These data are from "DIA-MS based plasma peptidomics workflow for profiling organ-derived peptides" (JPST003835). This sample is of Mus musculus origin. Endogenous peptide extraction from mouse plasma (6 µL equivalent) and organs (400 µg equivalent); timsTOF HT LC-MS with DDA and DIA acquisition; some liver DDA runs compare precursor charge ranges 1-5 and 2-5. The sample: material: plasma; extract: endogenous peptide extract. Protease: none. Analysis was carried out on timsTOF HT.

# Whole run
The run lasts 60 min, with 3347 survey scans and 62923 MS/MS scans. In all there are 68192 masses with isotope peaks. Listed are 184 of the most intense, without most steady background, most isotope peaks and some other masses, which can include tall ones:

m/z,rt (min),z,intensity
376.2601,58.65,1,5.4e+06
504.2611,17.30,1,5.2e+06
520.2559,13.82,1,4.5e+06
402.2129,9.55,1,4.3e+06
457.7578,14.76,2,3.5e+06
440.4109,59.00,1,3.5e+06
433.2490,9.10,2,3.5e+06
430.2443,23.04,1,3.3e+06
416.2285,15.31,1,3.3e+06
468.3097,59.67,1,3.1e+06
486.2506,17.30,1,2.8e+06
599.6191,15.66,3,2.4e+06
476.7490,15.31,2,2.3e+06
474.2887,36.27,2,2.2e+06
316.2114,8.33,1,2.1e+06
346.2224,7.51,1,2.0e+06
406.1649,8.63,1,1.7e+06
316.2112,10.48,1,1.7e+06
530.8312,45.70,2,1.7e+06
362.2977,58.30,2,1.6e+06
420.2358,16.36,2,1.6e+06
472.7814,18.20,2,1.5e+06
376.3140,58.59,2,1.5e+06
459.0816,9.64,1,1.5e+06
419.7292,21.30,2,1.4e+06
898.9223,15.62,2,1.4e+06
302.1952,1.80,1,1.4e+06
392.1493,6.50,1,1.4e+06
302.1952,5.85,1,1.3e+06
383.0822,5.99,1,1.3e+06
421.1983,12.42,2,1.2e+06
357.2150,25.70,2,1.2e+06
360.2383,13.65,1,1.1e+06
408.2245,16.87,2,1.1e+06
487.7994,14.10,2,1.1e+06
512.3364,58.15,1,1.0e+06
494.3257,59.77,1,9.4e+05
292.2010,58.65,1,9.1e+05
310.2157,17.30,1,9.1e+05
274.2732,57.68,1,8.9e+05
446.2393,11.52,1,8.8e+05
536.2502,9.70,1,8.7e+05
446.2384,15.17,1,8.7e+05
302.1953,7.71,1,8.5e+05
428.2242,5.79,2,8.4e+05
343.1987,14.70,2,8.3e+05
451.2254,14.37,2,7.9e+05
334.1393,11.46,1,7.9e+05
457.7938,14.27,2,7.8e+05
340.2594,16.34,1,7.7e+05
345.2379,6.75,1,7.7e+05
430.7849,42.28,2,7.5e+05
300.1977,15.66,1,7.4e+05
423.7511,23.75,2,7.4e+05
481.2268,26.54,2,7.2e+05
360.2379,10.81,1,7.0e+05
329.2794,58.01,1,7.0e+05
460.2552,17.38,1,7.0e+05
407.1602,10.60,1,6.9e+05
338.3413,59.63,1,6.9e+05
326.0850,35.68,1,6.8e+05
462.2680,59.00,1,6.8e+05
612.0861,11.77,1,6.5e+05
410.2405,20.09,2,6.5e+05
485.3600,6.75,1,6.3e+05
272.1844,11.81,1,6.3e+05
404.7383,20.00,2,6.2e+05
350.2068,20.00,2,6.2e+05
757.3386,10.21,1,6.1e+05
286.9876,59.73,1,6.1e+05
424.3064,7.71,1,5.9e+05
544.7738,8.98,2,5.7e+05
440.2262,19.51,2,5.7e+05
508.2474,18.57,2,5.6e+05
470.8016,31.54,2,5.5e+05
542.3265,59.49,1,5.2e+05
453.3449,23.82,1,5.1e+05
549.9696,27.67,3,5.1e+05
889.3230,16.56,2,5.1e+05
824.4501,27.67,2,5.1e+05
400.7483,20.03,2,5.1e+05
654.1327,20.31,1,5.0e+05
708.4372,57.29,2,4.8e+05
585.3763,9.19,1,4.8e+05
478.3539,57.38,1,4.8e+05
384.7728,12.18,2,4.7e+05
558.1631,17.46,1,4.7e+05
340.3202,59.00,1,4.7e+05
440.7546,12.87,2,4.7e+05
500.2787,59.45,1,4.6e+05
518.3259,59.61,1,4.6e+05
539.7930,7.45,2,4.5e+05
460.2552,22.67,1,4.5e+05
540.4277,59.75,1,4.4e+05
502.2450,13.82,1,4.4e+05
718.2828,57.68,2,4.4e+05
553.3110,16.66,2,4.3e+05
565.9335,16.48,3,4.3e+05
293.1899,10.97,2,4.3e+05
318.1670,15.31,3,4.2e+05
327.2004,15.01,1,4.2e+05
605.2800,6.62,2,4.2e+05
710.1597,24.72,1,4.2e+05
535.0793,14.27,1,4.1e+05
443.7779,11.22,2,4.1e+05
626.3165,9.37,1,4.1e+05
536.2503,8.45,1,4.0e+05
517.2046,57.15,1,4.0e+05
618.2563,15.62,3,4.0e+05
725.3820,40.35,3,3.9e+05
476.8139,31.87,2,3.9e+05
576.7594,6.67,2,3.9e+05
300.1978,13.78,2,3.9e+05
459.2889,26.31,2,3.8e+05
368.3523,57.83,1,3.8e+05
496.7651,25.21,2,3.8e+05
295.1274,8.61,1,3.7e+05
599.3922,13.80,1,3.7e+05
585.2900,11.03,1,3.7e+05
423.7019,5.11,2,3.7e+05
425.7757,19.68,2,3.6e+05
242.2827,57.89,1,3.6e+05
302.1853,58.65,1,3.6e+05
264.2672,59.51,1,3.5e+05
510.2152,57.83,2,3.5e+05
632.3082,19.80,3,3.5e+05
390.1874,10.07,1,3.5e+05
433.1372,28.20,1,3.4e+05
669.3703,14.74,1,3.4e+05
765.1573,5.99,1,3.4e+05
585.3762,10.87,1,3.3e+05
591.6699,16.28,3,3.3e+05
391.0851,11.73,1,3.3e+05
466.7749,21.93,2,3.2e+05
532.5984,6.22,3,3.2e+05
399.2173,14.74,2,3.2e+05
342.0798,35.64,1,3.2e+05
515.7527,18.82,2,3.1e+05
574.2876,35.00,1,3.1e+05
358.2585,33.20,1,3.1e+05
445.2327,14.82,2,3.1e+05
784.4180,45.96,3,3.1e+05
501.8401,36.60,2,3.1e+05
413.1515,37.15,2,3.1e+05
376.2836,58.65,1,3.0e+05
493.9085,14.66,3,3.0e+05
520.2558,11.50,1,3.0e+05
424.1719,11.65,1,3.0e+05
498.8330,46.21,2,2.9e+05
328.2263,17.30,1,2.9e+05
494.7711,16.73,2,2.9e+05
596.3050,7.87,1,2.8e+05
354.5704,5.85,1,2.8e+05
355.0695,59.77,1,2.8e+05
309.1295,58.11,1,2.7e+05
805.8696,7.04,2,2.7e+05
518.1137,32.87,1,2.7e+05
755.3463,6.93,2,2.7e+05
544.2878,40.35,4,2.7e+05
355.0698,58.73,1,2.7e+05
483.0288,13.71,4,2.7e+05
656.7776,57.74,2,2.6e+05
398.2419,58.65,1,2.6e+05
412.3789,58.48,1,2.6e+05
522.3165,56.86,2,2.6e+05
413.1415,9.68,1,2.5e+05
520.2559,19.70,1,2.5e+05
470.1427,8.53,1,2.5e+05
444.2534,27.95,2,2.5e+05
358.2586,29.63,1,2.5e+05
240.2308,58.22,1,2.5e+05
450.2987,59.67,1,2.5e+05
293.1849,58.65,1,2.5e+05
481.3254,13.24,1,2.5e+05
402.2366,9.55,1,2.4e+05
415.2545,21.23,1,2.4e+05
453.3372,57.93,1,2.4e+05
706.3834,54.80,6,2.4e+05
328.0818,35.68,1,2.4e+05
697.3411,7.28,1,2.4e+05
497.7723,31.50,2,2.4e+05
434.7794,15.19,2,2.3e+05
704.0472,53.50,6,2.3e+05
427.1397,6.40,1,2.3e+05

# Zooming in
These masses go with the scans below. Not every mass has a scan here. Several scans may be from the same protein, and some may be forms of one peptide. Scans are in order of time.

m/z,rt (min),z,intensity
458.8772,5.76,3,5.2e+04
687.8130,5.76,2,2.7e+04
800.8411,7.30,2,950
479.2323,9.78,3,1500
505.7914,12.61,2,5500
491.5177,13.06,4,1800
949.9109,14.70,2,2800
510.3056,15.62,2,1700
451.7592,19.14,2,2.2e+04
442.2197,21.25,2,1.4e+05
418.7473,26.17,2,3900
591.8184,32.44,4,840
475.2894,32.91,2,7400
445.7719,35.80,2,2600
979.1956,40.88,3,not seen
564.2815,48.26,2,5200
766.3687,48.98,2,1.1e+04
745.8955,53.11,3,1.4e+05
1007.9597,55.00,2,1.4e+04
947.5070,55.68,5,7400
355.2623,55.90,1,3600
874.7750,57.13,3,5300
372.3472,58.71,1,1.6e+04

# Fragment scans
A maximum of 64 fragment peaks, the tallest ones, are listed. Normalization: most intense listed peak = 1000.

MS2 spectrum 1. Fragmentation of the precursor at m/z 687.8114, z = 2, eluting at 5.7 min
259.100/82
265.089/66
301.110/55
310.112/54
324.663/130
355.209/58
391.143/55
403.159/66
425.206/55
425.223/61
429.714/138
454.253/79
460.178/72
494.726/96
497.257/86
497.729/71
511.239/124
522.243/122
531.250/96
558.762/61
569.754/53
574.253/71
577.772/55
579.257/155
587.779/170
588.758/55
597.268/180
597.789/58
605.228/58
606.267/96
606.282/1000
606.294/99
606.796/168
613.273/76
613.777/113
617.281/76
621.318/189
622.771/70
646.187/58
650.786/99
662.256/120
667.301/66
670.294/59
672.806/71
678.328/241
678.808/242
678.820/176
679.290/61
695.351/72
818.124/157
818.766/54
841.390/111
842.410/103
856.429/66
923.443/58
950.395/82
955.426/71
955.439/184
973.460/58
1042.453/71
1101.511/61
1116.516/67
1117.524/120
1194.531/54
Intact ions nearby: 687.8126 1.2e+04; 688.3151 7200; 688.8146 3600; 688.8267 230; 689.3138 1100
Peptide call: GGSGGSGGYGGRSRY (0.99)
From: Heterogeneous nuclear ribonucleoproteins A2/B1 (Hnrnpa2b1, O88569)
Annotation: 259.100 [b4], 403.159 [b6], 425.206 [y3], 429.714 [y7++], 460.178 [b7], 558.762 [y11++], 588.758 [b14-NH3++], 597.268 [b14++], 621.318 [y5-NH3], 650.786 [y14-NH3++], 662.256 [b9-H2O], 678.328 [y6-NH3], 678.808 [parent-H2O++], 679.290 [parent-NH3++], 695.351 [y6], 841.390 [y7-NH3], 950.395 [b12], 955.439 [y9-NH3], 1042.453 [y10-NH3], 1116.516 [y11]

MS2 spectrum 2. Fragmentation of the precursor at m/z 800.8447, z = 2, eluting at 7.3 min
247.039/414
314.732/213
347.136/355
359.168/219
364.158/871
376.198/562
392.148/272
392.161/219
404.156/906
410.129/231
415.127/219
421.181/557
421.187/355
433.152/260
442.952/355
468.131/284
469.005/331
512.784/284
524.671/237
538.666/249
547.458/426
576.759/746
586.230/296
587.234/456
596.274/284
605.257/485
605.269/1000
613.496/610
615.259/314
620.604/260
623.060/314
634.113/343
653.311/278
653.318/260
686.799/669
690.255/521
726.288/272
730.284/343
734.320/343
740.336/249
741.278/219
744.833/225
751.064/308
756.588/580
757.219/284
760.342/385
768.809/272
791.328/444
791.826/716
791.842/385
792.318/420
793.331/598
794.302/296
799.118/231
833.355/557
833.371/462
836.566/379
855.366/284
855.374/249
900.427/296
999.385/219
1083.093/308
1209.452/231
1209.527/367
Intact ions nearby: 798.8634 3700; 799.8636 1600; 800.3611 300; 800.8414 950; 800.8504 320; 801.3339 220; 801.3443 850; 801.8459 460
Peptide call: GGNYGPGGSGGSGGYGGRS (0.90)
From: Heterogeneous nuclear ribonucleoproteins A2/B1 (Hnrnpa2b1, O88569)
Annotation: 359.168 [y4-NH3], 376.198 [y4], 392.161 [b4], 576.759 [y14++], 586.230 [b7-NH3], 596.274 [y6], 605.269 [y15++], 653.311 [y7], 686.799 [y16++], 730.284 [b9-NH3], 740.336 [y8], 791.842 [parent-H2O++], 792.318 [parent-NH3++], 1209.527 [y15]

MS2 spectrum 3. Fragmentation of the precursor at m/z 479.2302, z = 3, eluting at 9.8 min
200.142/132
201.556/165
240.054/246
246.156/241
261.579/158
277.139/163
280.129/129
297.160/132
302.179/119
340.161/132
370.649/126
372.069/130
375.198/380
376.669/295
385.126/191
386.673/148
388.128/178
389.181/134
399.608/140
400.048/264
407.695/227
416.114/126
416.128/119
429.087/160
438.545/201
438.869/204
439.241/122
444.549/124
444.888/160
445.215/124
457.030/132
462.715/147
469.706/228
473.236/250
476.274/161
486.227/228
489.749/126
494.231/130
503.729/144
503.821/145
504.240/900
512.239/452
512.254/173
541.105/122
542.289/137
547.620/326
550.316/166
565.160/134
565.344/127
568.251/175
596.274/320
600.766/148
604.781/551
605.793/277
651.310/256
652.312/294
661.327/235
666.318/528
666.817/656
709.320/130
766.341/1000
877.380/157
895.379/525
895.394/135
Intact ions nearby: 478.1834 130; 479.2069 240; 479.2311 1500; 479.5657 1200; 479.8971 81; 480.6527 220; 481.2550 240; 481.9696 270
Peptide call: NIGQKEDFEEAR (0.99)
From: Argininosuccinate synthase (Ass1, P16460)
Annotation: 200.142 [a2], 246.156 [y2], 375.198 [y3], 486.227 [y4-H2O], 503.729 [y8-NH3++], 504.240 [y4], 512.239 [y8++], 596.274 [y10-NH3++], 604.781 [y10++], 651.310 [y5], 652.312 [y11-H2O++], 661.327 [y11++], 766.341 [y6], 895.379 [y7]

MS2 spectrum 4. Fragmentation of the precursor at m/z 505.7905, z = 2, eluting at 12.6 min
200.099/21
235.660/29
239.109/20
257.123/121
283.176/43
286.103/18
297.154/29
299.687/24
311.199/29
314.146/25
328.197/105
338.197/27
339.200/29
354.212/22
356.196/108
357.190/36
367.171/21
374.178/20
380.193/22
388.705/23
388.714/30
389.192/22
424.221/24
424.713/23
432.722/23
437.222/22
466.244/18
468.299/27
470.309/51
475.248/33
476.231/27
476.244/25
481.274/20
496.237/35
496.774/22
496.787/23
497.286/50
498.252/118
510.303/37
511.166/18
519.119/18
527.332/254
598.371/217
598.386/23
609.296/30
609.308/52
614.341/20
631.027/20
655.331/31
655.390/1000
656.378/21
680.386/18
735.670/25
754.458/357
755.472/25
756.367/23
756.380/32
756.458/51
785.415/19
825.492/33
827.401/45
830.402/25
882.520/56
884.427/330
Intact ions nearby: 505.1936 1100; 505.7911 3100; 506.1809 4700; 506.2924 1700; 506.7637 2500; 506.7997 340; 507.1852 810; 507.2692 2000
Peptide call: GAGAVGAGPVVR (0.98)
From: Insulin-like growth factor-binding protein 3 (Igfbp3, P47878)
Annotation: 257.123 [b4], 299.687 [y6++], 328.197 [y7++], 356.196 [b5], 466.244 [b7-H2O], 470.309 [y4], 496.787 [parent-H2O++], 497.286 [parent-NH3++], 510.303 [y5-NH3], 527.332 [y5], 598.371 [y6], 655.390 [y7], 754.458 [y8], 825.492 [y9], 882.520 [y10]

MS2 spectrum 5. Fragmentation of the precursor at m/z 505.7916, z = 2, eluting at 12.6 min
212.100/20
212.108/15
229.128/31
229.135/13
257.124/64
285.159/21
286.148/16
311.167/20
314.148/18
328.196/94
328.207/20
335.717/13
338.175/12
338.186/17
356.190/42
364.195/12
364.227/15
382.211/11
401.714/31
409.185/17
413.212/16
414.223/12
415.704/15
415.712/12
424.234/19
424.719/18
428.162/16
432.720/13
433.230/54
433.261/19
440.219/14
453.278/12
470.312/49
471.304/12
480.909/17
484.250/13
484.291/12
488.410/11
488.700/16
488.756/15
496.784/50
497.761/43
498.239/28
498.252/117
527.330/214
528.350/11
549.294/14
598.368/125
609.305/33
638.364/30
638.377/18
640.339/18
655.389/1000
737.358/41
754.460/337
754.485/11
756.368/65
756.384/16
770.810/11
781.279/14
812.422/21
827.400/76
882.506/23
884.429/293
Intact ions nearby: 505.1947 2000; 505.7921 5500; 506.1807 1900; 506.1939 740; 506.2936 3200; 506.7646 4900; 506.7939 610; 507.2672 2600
Same precursor as scan 4 and at about the same time. Recurring here: scan 4's b5, y4, y5, y6, y7, y7++, y8 and y10.
Peptide call: GAGAVGAGPVVR (0.98)
From: Insulin-like growth factor-binding protein 3 (Igfbp3, P47878)
Annotation: 229.128 [a4], 257.124 [b4], 328.196 [y7++], 338.186 [b5-H2O], 356.190 [b5], 413.212 [b6], 453.278 [y4-NH3], 470.312 [y4], 484.250 [b7], 496.784 [parent-H2O++], 527.330 [y5], 598.368 [y6], 638.364 [y7-NH3], 655.389 [y7], 754.460 [y8], 882.506 [y10]

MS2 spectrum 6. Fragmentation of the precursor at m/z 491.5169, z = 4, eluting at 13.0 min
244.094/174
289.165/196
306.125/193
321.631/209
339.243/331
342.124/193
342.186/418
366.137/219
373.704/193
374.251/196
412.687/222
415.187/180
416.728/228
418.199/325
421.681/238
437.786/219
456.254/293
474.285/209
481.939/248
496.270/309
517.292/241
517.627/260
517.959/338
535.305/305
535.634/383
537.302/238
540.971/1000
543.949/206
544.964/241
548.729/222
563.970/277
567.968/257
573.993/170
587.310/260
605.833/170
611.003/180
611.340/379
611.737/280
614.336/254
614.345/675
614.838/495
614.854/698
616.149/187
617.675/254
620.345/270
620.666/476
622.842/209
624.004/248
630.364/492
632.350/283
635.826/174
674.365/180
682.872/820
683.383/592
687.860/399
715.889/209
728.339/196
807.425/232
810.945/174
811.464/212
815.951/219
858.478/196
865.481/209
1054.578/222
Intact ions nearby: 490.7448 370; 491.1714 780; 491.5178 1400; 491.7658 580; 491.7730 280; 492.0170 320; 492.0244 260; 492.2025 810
Peptide call: NEVAGKHGVGRIDIVENR (0.99)
From: Argininosuccinate synthase (Ass1, P16460)
Annotation: 244.094 [b2], 289.165 [y2], 418.199 [y3], 517.292 [y14+++], 517.627 [y14+++ 13C], 517.959 [y14+++ 13C2], 540.971 [y15+++], 573.993 [y16+++], 605.833 [y11-NH3++], 614.345 [y11++], 630.364 [y5], 674.365 [y12-NH3++], 682.872 [y12++], 810.945 [y15++], 858.478 [y7], 1054.578 [y9-NH3]

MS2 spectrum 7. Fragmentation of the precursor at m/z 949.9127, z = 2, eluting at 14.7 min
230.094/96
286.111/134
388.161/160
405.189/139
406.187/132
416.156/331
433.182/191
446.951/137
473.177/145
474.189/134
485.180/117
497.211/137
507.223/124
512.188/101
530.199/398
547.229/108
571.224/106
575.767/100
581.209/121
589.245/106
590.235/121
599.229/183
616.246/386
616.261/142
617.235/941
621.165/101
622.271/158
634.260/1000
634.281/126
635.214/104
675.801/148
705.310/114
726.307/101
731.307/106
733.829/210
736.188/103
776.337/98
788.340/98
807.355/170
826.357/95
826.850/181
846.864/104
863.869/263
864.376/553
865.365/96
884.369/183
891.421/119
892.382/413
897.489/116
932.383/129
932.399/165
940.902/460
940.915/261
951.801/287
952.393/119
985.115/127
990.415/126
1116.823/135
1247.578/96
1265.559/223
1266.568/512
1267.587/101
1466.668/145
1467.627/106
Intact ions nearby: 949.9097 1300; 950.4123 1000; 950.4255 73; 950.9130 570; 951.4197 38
Peptide call: GGGNFGGSPGYGGGRGGYGGGGP (0.99)
From: Heterogeneous nuclear ribonucleoproteins A2/B1 (Hnrnpa2b1, O88569)
Annotation: 286.111 [b4], 405.189 [a5], 416.156 [b5-NH3], 433.182 [b5], 473.177 [b6-NH3], 507.223 [y6], 530.199 [b7-NH3], 547.229 [b7], 616.246 [b8-H2O], 617.235 [b8-NH3], 634.260 [b8], 705.310 [y17++], 731.307 [b9], 733.829 [y18++], 788.340 [b10], 807.355 [y19++], 826.357 [b20-H2O++], 826.850 [b20-NH3++], 863.869 [b21++], 864.376 [y20++], 884.369 [y21-NH3++], 891.421 [y11], 892.382 [b22++], 940.902 [parent-H2O++], 990.415 [b12-H2O], 1265.559 [y15], 1466.668 [y18]

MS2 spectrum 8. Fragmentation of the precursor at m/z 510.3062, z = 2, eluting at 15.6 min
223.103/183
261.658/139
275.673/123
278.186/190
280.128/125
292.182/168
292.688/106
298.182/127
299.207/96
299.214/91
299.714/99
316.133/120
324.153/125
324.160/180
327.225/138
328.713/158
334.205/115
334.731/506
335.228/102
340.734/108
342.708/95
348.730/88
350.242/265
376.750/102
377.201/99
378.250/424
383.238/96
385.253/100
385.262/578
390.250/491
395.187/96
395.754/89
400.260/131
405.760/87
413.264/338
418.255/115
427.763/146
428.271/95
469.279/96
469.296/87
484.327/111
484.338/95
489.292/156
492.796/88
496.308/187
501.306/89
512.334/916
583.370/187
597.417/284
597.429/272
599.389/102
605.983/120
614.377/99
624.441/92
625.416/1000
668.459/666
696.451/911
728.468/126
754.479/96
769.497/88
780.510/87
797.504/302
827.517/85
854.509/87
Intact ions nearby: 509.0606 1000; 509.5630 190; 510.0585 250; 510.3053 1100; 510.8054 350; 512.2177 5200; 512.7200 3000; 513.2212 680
Peptide call: RGAKVIATGF (0.99)
From: Methylmalonyl-CoA mutase, mitochondrial (Mmut, P16332)
Annotation: 223.103 [y2], 299.207 [AKV internal], 324.153 [y3], 348.730 [b7++], 390.250 [b8-H2O++], 395.187 [y4], 413.264 [b4], 427.763 [b9++], 484.338 [a5], 501.306 [parent-H2O++], 512.334 [b5], 597.417 [a6], 625.416 [b6], 668.459 [a7], 696.451 [b7], 797.504 [b8], 854.509 [b9]

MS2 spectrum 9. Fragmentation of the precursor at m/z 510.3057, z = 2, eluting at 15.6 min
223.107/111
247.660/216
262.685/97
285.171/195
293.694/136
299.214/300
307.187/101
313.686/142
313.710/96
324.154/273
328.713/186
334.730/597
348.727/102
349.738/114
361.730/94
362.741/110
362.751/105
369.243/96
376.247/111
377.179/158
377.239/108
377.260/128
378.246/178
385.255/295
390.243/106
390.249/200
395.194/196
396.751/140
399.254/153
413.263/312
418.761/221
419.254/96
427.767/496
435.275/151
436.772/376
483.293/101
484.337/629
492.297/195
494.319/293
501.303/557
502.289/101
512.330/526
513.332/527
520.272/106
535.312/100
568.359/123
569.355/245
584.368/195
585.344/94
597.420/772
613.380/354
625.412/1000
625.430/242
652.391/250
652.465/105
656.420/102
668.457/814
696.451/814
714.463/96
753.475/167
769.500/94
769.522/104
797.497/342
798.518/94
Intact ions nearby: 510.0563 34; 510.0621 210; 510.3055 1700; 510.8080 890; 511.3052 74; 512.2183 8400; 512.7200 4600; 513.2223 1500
The same precursor as scan 8 and at about the same time. Shared peaks include that scan's b6, b7, b7++, b8, b9++, y2, y3 and y4.
Peptide call: RGAKVIATGF (0.99)
From: Methylmalonyl-CoA mutase, mitochondrial (Mmut, P16332)
Annotation: 223.107 [y2], 247.660 [b5-H2O++], 285.171 [b3], 324.154 [y3], 348.727 [b7++], 377.179 [y4-H2O], 390.249 [b8-H2O++], 395.194 [y4], 399.254 [b8++], 413.263 [b4], 418.761 [b9-H2O++], 419.254 [b9-NH3++], 427.767 [b9++], 484.337 [a5], 494.319 [b5-H2O], 501.303 [parent-H2O++], 512.330 [b5], 597.420 [a6], 625.412 [b6], 668.457 [a7], 696.451 [b7], 769.500 [a8], 797.497 [b8]

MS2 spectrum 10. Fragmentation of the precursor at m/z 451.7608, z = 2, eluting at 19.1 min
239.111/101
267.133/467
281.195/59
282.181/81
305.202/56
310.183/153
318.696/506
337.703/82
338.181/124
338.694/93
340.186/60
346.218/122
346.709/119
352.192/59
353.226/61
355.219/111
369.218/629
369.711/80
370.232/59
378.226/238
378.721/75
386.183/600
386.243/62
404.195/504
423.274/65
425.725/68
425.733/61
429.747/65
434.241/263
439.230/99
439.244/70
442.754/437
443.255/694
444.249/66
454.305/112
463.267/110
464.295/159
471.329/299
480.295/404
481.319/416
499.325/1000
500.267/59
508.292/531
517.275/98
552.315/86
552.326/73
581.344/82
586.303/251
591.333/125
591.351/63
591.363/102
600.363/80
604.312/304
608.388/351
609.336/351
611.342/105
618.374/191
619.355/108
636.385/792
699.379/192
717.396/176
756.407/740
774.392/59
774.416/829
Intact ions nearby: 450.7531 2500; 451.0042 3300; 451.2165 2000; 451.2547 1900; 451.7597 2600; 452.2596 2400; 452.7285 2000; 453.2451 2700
Peptide call: KGLSIHTF (0.99)
From: Protein transport protein Sec24A (Sec24a, Q3U2P1)
Annotation: 267.133 [y2], 281.195 [b3-H2O], 282.181 [b3-NH3], 310.183 [b6-NH3++], 318.696 [b6++], 338.181 [SIH internal], 369.218 [b7++], 386.183 [y3-H2O], 386.243 [b4], 404.195 [y3], 439.230 [SIHT internal], 442.754 [parent-H2O++], 471.329 [a5], 481.319 [b5-H2O], 499.325 [b5], 517.275 [y4], 586.303 [y5-H2O], 604.312 [y5], 608.388 [a6], 618.374 [b6-H2O], 619.355 [b6-NH3], 636.385 [b6], 699.379 [y6-H2O], 717.396 [y6], 756.407 [y7-H2O], 774.416 [y7]

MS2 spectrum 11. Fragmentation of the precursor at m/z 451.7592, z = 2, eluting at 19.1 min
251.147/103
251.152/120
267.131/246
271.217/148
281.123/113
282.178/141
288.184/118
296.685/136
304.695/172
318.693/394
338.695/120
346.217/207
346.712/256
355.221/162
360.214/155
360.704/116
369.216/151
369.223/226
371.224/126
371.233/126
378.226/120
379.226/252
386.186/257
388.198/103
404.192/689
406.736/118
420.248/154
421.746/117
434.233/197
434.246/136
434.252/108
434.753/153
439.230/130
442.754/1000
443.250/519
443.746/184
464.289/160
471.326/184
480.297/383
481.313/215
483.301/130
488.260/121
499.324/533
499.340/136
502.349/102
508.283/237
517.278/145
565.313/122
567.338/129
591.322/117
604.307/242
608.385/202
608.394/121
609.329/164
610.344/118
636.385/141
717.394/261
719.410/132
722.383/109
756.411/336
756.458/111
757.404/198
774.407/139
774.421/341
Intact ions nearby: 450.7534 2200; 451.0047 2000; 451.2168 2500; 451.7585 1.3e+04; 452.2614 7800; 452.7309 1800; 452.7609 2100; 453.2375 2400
The same precursor as scan 10 and at about the same time. The peaks in common include that scan's b6++, b7++, y2, y3, y4, y5, y6 and y7.
Peptide call: KGLSIHTF (0.99)
From: Protein transport protein Sec24A (Sec24a, Q3U2P1)
Annotation: 251.152 [IH internal], 267.131 [y2], 271.217 [a3], 282.178 [b3-NH3], 318.693 [b6++], 360.214 [b7-H2O++], 360.704 [b7-NH3++], 369.216 [b7++], 386.186 [y3-H2O], 404.192 [y3], 439.230 [SIHT internal], 442.754 [parent-H2O++], 443.250 [parent-NH3++], 471.326 [a5], 481.313 [b5-H2O], 499.324 [b5], 517.278 [y4], 604.307 [y5], 608.385 [a6], 636.385 [b6], 717.394 [y6], 719.410 [b7-H2O], 756.411 [y7-H2O], 774.421 [y7]

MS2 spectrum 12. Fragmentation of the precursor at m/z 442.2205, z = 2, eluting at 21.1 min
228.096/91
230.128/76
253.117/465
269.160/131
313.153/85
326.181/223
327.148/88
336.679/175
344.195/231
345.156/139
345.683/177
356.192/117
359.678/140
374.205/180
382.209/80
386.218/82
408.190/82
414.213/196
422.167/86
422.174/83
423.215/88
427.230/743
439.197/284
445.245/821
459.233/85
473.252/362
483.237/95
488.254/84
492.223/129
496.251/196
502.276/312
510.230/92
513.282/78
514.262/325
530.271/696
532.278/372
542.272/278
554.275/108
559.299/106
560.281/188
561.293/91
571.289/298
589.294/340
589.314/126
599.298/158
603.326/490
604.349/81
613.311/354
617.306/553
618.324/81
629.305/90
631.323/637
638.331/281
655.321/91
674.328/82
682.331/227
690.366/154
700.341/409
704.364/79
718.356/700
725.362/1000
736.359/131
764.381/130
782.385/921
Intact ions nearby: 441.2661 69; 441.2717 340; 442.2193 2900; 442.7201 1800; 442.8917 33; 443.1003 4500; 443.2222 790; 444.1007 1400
Peptide call: TGSKAWSF (0.99)
From: NAD kinase 2, mitochondrial (Nadk2, Q8C5H8)
Annotation: 228.096 [b3-H2O], 253.117 [y2], 327.148 [AWS-H2O internal], 344.195 [GSKA internal], 345.156 [AWS internal], 356.192 [b4-H2O], 359.678 [b7++], 374.205 [b4], 386.218 [KAW internal], 427.230 [b5-H2O], 439.197 [y3], 445.245 [b5], 473.252 [SKAW internal], 492.223 [y4-H2O], 510.230 [y4], 603.326 [a6], 613.311 [b6-H2O], 631.323 [b6], 638.331 [y5], 700.341 [b7-H2O], 718.356 [b7], 725.362 [y6], 764.381 [y7-H2O], 782.385 [y7]

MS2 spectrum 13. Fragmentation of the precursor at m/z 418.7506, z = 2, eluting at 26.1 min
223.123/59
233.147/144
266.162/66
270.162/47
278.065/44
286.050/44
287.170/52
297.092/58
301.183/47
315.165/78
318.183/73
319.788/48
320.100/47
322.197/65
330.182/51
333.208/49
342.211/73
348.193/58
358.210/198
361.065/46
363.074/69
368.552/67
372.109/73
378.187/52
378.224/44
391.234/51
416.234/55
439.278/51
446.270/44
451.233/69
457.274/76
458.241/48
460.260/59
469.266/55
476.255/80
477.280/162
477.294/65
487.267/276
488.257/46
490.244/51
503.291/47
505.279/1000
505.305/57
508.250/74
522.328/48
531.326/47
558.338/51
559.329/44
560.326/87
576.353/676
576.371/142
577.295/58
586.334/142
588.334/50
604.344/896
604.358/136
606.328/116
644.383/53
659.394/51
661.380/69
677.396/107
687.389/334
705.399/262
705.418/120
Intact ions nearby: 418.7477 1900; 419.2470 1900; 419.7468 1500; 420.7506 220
Peptide call: KGTAFVTL (0.90)
From: Ribonucleoprotein PTB-binding 1 (Raver1, Q9CW46)
Annotation: 233.147 [y2], 287.170 [b3], 318.183 [AFV internal], 330.182 [FVT-H2O internal], 348.193 [FVT internal], 358.210 [b4], 477.280 [a5], 487.267 [b5-H2O], 488.257 [b5-NH3], 505.279 [b5], 576.353 [a6], 586.334 [b6-H2O], 604.344 [b6], 677.396 [a7], 687.389 [b7-H2O], 705.399 [b7]

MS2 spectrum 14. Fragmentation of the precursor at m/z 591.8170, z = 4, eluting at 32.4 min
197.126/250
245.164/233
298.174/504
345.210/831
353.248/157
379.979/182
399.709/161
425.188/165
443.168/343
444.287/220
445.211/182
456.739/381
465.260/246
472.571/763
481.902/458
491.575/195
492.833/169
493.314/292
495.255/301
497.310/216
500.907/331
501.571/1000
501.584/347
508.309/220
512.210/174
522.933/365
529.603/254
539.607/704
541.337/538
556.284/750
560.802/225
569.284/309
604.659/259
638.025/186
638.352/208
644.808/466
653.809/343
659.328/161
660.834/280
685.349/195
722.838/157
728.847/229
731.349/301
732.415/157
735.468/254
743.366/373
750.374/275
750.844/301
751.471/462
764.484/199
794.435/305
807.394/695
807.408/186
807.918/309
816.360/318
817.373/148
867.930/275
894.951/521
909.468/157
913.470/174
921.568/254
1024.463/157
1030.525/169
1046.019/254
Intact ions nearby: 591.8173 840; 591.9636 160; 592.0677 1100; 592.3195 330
Peptide call: GRNDLMEYAKQHGIPIPVTPK (0.90)
From: Argininosuccinate synthase (Ass1, P16460)
Annotation: 298.174 [PVT internal], 345.210 [y3], 425.188 [b4-H2O], 444.287 [y4], 481.902 [b12+++], 500.907 [b13+++], 508.309 [PIPVT internal], 541.337 [y5], 556.284 [b5], 644.808 [b11-H2O++], 653.809 [b11++], 750.844 [b13++], 751.471 [y7], 807.394 [b14++], 816.360 [b7], 921.568 [y9]

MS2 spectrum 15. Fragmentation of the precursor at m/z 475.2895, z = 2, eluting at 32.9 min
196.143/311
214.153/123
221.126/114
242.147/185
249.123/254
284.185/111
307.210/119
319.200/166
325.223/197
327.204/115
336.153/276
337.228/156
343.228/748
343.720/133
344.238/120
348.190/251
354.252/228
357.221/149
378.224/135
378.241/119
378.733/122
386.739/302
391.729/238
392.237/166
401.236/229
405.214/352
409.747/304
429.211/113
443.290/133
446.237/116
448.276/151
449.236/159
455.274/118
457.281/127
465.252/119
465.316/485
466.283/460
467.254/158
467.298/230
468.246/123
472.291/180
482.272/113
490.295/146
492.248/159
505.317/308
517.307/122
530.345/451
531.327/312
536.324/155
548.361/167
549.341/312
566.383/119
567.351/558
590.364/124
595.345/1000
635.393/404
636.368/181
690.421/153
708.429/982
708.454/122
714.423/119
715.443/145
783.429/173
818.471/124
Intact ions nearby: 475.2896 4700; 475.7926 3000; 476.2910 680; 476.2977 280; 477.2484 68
Peptide call: QILKTFSL (0.75) / something else (0.25)
From: Bile salt export pump (Abcb11, Q9QY30), if the peptide is right
Annotation: 214.153 [a2], 242.147 [b2], 336.153 [TFS internal], 337.228 [b3-H2O], 348.190 [y3-H2O], 357.221 [b6-H2O++], 401.236 [b7-NH3++], 409.747 [b7++], 449.236 [y4-H2O], 465.316 [b4-H2O], 466.283 [parent-H2O++], 467.254 [y4], 567.351 [b5-NH3], 595.345 [y5], 690.421 [y6-H2O], 708.429 [y6], 714.423 [b6-NH3], 818.471 [b7]

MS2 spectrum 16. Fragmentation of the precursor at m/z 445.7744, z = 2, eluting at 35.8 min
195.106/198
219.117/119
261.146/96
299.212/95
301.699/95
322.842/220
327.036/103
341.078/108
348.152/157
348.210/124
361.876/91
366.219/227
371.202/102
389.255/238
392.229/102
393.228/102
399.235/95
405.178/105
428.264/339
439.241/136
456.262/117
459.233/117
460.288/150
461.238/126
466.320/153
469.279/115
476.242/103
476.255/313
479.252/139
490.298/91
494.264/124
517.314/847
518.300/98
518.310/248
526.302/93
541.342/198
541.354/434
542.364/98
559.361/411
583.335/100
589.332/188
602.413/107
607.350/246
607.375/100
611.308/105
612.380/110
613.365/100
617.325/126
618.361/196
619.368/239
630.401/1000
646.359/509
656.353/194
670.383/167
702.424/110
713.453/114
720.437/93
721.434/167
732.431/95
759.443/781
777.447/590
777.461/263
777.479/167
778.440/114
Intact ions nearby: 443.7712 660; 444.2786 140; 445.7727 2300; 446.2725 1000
Peptide call: LGLKFAEL (0.99)
From: Argininosuccinate synthase (Ass1, P16460)
Annotation: 261.146 [y2], 299.212 [GLK internal], 389.255 [LKF internal], 461.238 [y4-H2O], 476.255 [KFAE internal], 479.252 [y4], 541.354 [b5-H2O], 559.361 [b5], 589.332 [y5-H2O], 607.350 [y5], 612.380 [b6-H2O], 613.365 [b6-NH3], 630.401 [b6], 702.424 [y6-H2O], 720.437 [y6], 759.443 [b7], 777.447 [y7]

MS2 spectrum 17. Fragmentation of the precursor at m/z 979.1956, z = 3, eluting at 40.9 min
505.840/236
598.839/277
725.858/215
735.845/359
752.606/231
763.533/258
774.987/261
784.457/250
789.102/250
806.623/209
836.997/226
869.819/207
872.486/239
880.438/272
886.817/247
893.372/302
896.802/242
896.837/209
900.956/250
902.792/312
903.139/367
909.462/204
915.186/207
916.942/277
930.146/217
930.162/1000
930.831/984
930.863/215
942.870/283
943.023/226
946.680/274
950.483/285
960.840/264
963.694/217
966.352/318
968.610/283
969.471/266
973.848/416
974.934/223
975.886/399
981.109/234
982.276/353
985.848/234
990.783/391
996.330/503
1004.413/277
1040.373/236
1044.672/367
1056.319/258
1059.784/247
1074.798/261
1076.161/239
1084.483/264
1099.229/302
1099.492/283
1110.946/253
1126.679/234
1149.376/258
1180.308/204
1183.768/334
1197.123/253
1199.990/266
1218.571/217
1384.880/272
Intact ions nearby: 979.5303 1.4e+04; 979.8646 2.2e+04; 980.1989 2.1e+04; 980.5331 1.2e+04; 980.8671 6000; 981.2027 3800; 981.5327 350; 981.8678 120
Peptide call: no reliable match

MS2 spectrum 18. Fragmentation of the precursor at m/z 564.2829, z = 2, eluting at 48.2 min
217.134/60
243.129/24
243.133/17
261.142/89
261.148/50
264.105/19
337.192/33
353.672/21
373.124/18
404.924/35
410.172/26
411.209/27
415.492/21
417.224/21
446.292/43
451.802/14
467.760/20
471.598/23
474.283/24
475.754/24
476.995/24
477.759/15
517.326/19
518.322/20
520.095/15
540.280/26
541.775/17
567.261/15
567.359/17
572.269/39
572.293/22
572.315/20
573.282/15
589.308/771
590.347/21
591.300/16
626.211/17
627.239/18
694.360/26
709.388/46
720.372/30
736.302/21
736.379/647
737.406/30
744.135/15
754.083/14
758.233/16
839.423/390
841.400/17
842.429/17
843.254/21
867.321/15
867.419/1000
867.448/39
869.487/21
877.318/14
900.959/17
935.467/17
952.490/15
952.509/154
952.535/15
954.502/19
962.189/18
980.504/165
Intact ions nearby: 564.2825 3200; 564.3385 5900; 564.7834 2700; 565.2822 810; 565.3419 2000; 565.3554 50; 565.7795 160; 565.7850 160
Peptide call: RGLFDFMLE (0.99)
From: Decorin (Dcn, P28654)
Annotation: 243.133 [y2-H2O], 261.142 [y2], 410.172 [FDF internal], 474.283 [b4], 589.308 [b5], 736.379 [b6], 839.423 [a7], 867.419 [b7], 952.509 [a8], 980.504 [b8]

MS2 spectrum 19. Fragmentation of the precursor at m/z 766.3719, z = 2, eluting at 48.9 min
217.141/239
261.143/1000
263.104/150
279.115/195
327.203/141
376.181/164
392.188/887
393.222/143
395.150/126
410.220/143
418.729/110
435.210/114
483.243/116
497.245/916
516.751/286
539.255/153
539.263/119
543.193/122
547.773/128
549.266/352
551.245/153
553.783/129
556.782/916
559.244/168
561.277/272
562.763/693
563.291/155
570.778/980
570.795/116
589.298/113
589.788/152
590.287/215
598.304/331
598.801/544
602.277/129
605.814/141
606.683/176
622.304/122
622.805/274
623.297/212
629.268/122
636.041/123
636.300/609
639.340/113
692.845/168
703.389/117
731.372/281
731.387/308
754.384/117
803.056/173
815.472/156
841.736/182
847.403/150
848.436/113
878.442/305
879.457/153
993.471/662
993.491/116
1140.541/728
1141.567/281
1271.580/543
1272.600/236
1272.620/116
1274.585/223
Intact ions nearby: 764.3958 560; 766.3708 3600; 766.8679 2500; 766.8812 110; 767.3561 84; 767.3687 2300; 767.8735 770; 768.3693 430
Relative to scan 18, this peptide measures about 404.18 Da heavier. Recurring here: that scan's y2. Shifted by that mass: scan 18's b4 to 878.442 (b7 here), b5 to 993.471 (b8 here), b6 to 1140.541 (b9 here), b7 to 1271.580 (b10 here).
Peptide call: FEQRGLFDFMLE (0.95)
From: Decorin (Dcn, P28654)
Annotation: 261.143 [y2], 263.104 [FD internal], 279.115 [FM internal], 392.188 [y3], 497.245 [b8++], 539.255 [y4], 561.277 [b4], 570.778 [b9++], 636.300 [b10++], 692.845 [b11++], 703.389 [a6], 731.387 [b6], 878.442 [b7], 993.471 [b8], 1140.541 [b9], 1271.580 [b10]

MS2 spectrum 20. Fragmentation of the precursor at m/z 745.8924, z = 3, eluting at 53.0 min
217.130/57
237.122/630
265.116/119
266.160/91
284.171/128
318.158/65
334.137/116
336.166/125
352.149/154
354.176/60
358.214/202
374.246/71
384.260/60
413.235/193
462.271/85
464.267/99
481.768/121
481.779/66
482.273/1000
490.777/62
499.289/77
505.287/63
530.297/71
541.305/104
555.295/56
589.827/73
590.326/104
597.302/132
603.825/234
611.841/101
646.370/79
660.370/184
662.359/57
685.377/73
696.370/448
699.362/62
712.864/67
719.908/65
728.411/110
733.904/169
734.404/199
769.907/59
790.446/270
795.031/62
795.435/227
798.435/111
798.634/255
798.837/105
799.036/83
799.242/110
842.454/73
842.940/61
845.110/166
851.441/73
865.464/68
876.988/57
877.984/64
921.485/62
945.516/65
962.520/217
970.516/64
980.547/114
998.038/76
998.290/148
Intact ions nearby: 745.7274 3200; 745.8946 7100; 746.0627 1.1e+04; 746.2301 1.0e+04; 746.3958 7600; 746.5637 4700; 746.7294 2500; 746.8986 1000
Peptide call: no confident match

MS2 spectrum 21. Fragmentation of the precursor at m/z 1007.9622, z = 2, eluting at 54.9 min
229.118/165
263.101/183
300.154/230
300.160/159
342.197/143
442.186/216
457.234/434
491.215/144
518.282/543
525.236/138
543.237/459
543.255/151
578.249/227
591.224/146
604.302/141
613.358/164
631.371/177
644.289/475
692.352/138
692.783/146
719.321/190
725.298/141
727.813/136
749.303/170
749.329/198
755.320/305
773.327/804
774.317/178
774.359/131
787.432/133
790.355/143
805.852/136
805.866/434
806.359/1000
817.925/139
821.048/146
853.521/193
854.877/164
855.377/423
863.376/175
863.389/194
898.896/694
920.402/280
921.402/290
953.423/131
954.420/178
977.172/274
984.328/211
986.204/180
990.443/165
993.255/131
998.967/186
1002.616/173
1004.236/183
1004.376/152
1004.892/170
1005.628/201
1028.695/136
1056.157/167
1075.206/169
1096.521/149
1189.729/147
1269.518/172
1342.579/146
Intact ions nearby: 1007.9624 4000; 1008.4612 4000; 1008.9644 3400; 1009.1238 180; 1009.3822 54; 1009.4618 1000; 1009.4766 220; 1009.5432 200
Peptide call: PNTETTEFSDFDLLDALS (0.90)
From: Kininogen-1 (Kng1, O08677)
Annotation: 300.154 [LDA internal], 442.186 [b4], 491.215 [DFDL internal], 518.282 [y5], 525.236 [b5-H2O], 543.237 [b5], 613.358 [y6-H2O], 631.371 [y6], 644.289 [b6], 755.320 [b7-H2O], 773.327 [b7], 920.402 [b8], 921.402 [b8 13C], 998.967 [parent-H2O++], 1269.518 [b11]

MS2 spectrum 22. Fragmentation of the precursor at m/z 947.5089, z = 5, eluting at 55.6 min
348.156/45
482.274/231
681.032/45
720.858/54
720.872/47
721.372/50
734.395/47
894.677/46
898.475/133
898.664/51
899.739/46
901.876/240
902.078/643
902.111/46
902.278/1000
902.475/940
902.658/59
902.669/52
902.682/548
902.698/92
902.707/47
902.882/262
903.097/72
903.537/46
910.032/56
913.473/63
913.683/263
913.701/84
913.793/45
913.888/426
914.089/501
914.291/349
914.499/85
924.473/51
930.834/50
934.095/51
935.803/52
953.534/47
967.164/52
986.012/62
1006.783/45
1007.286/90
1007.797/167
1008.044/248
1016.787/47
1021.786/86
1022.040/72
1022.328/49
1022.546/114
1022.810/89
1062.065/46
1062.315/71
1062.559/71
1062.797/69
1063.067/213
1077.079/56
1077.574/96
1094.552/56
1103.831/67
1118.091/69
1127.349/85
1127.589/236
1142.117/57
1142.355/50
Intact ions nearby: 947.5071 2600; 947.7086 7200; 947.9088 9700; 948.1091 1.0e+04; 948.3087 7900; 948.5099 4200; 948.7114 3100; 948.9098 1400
Peptide call: no confident match

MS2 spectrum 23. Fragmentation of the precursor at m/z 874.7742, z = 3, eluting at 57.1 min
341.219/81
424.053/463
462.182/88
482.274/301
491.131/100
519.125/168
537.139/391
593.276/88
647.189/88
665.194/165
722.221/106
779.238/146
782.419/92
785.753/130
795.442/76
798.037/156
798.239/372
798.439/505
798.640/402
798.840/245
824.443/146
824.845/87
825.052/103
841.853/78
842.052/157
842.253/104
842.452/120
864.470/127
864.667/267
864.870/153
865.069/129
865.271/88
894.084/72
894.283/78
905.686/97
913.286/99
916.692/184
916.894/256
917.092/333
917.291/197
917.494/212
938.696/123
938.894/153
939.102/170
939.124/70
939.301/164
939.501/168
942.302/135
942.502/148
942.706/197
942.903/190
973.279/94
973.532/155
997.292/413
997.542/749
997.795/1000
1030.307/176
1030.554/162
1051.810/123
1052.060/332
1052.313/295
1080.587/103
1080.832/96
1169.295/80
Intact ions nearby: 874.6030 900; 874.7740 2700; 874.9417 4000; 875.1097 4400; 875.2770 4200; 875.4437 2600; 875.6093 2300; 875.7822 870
Peptide call: not identified

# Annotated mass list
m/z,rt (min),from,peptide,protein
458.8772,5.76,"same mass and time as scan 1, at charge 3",GGSGGSGGYGGRSRY,Hnrnpa2b1
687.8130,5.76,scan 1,GGSGGSGGYGGRSRY,Hnrnpa2b1
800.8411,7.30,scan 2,GGNYGPGGSGGSGGYGGRS,Hnrnpa2b1
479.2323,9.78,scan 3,NIGQKEDFEEAR,Ass1
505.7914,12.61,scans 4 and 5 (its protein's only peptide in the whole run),GAGAVGAGPVVR,Igfbp3 (rests on one peptide)
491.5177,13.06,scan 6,NEVAGKHGVGRIDIVENR,Ass1
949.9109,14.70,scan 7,GGGNFGGSPGYGGGRGGYGGGGP,Hnrnpa2b1
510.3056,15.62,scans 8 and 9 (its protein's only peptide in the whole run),RGAKVIATGF,Mmut (rests on one peptide)
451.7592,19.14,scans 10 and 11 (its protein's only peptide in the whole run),KGLSIHTF,Sec24a (rests on one peptide)
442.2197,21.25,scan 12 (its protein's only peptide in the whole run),TGSKAWSF,Nadk2 (rests on one peptide)
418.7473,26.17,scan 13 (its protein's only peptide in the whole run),KGTAFVTL,Raver1 (rests on one peptide)
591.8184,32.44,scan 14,GRNDLMEYAKQHGIPIPVTPK,Ass1
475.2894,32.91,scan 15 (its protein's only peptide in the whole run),QILKTFSL (uncertain),"Abcb11, if the peptide is right (rests on one peptide)"
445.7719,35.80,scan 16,LGLKFAEL,Ass1
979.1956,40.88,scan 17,unknown,-
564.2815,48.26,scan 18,RGLFDFMLE,Dcn
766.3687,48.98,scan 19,FEQRGLFDFMLE,Dcn
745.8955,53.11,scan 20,unknown,-
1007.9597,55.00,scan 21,PNTETTEFSDFDLLDALS,Kng1
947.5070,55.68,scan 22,unknown,-
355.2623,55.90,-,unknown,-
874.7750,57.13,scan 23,unknown,-
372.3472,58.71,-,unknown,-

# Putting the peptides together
- Scans 1, 2 and 7: 3 peptides of Heterogeneous nuclear ribonucleoproteins A2/B1 (Hnrnpa2b1, O88569). These scans cover residues 252-274 and 333-353 of its 353 residues.
- Scans 3, 6, 14 and 16: 4 peptides of Argininosuccinate synthase (Ass1, P16460). These scans cover residues 37-48, 156-176, 255-272 and 313-320 of its 412 residues.
- Scans 18 and 19: 2 peptides of Decorin (Dcn, P28654). These scans cover residues 19-30 of its 354 residues.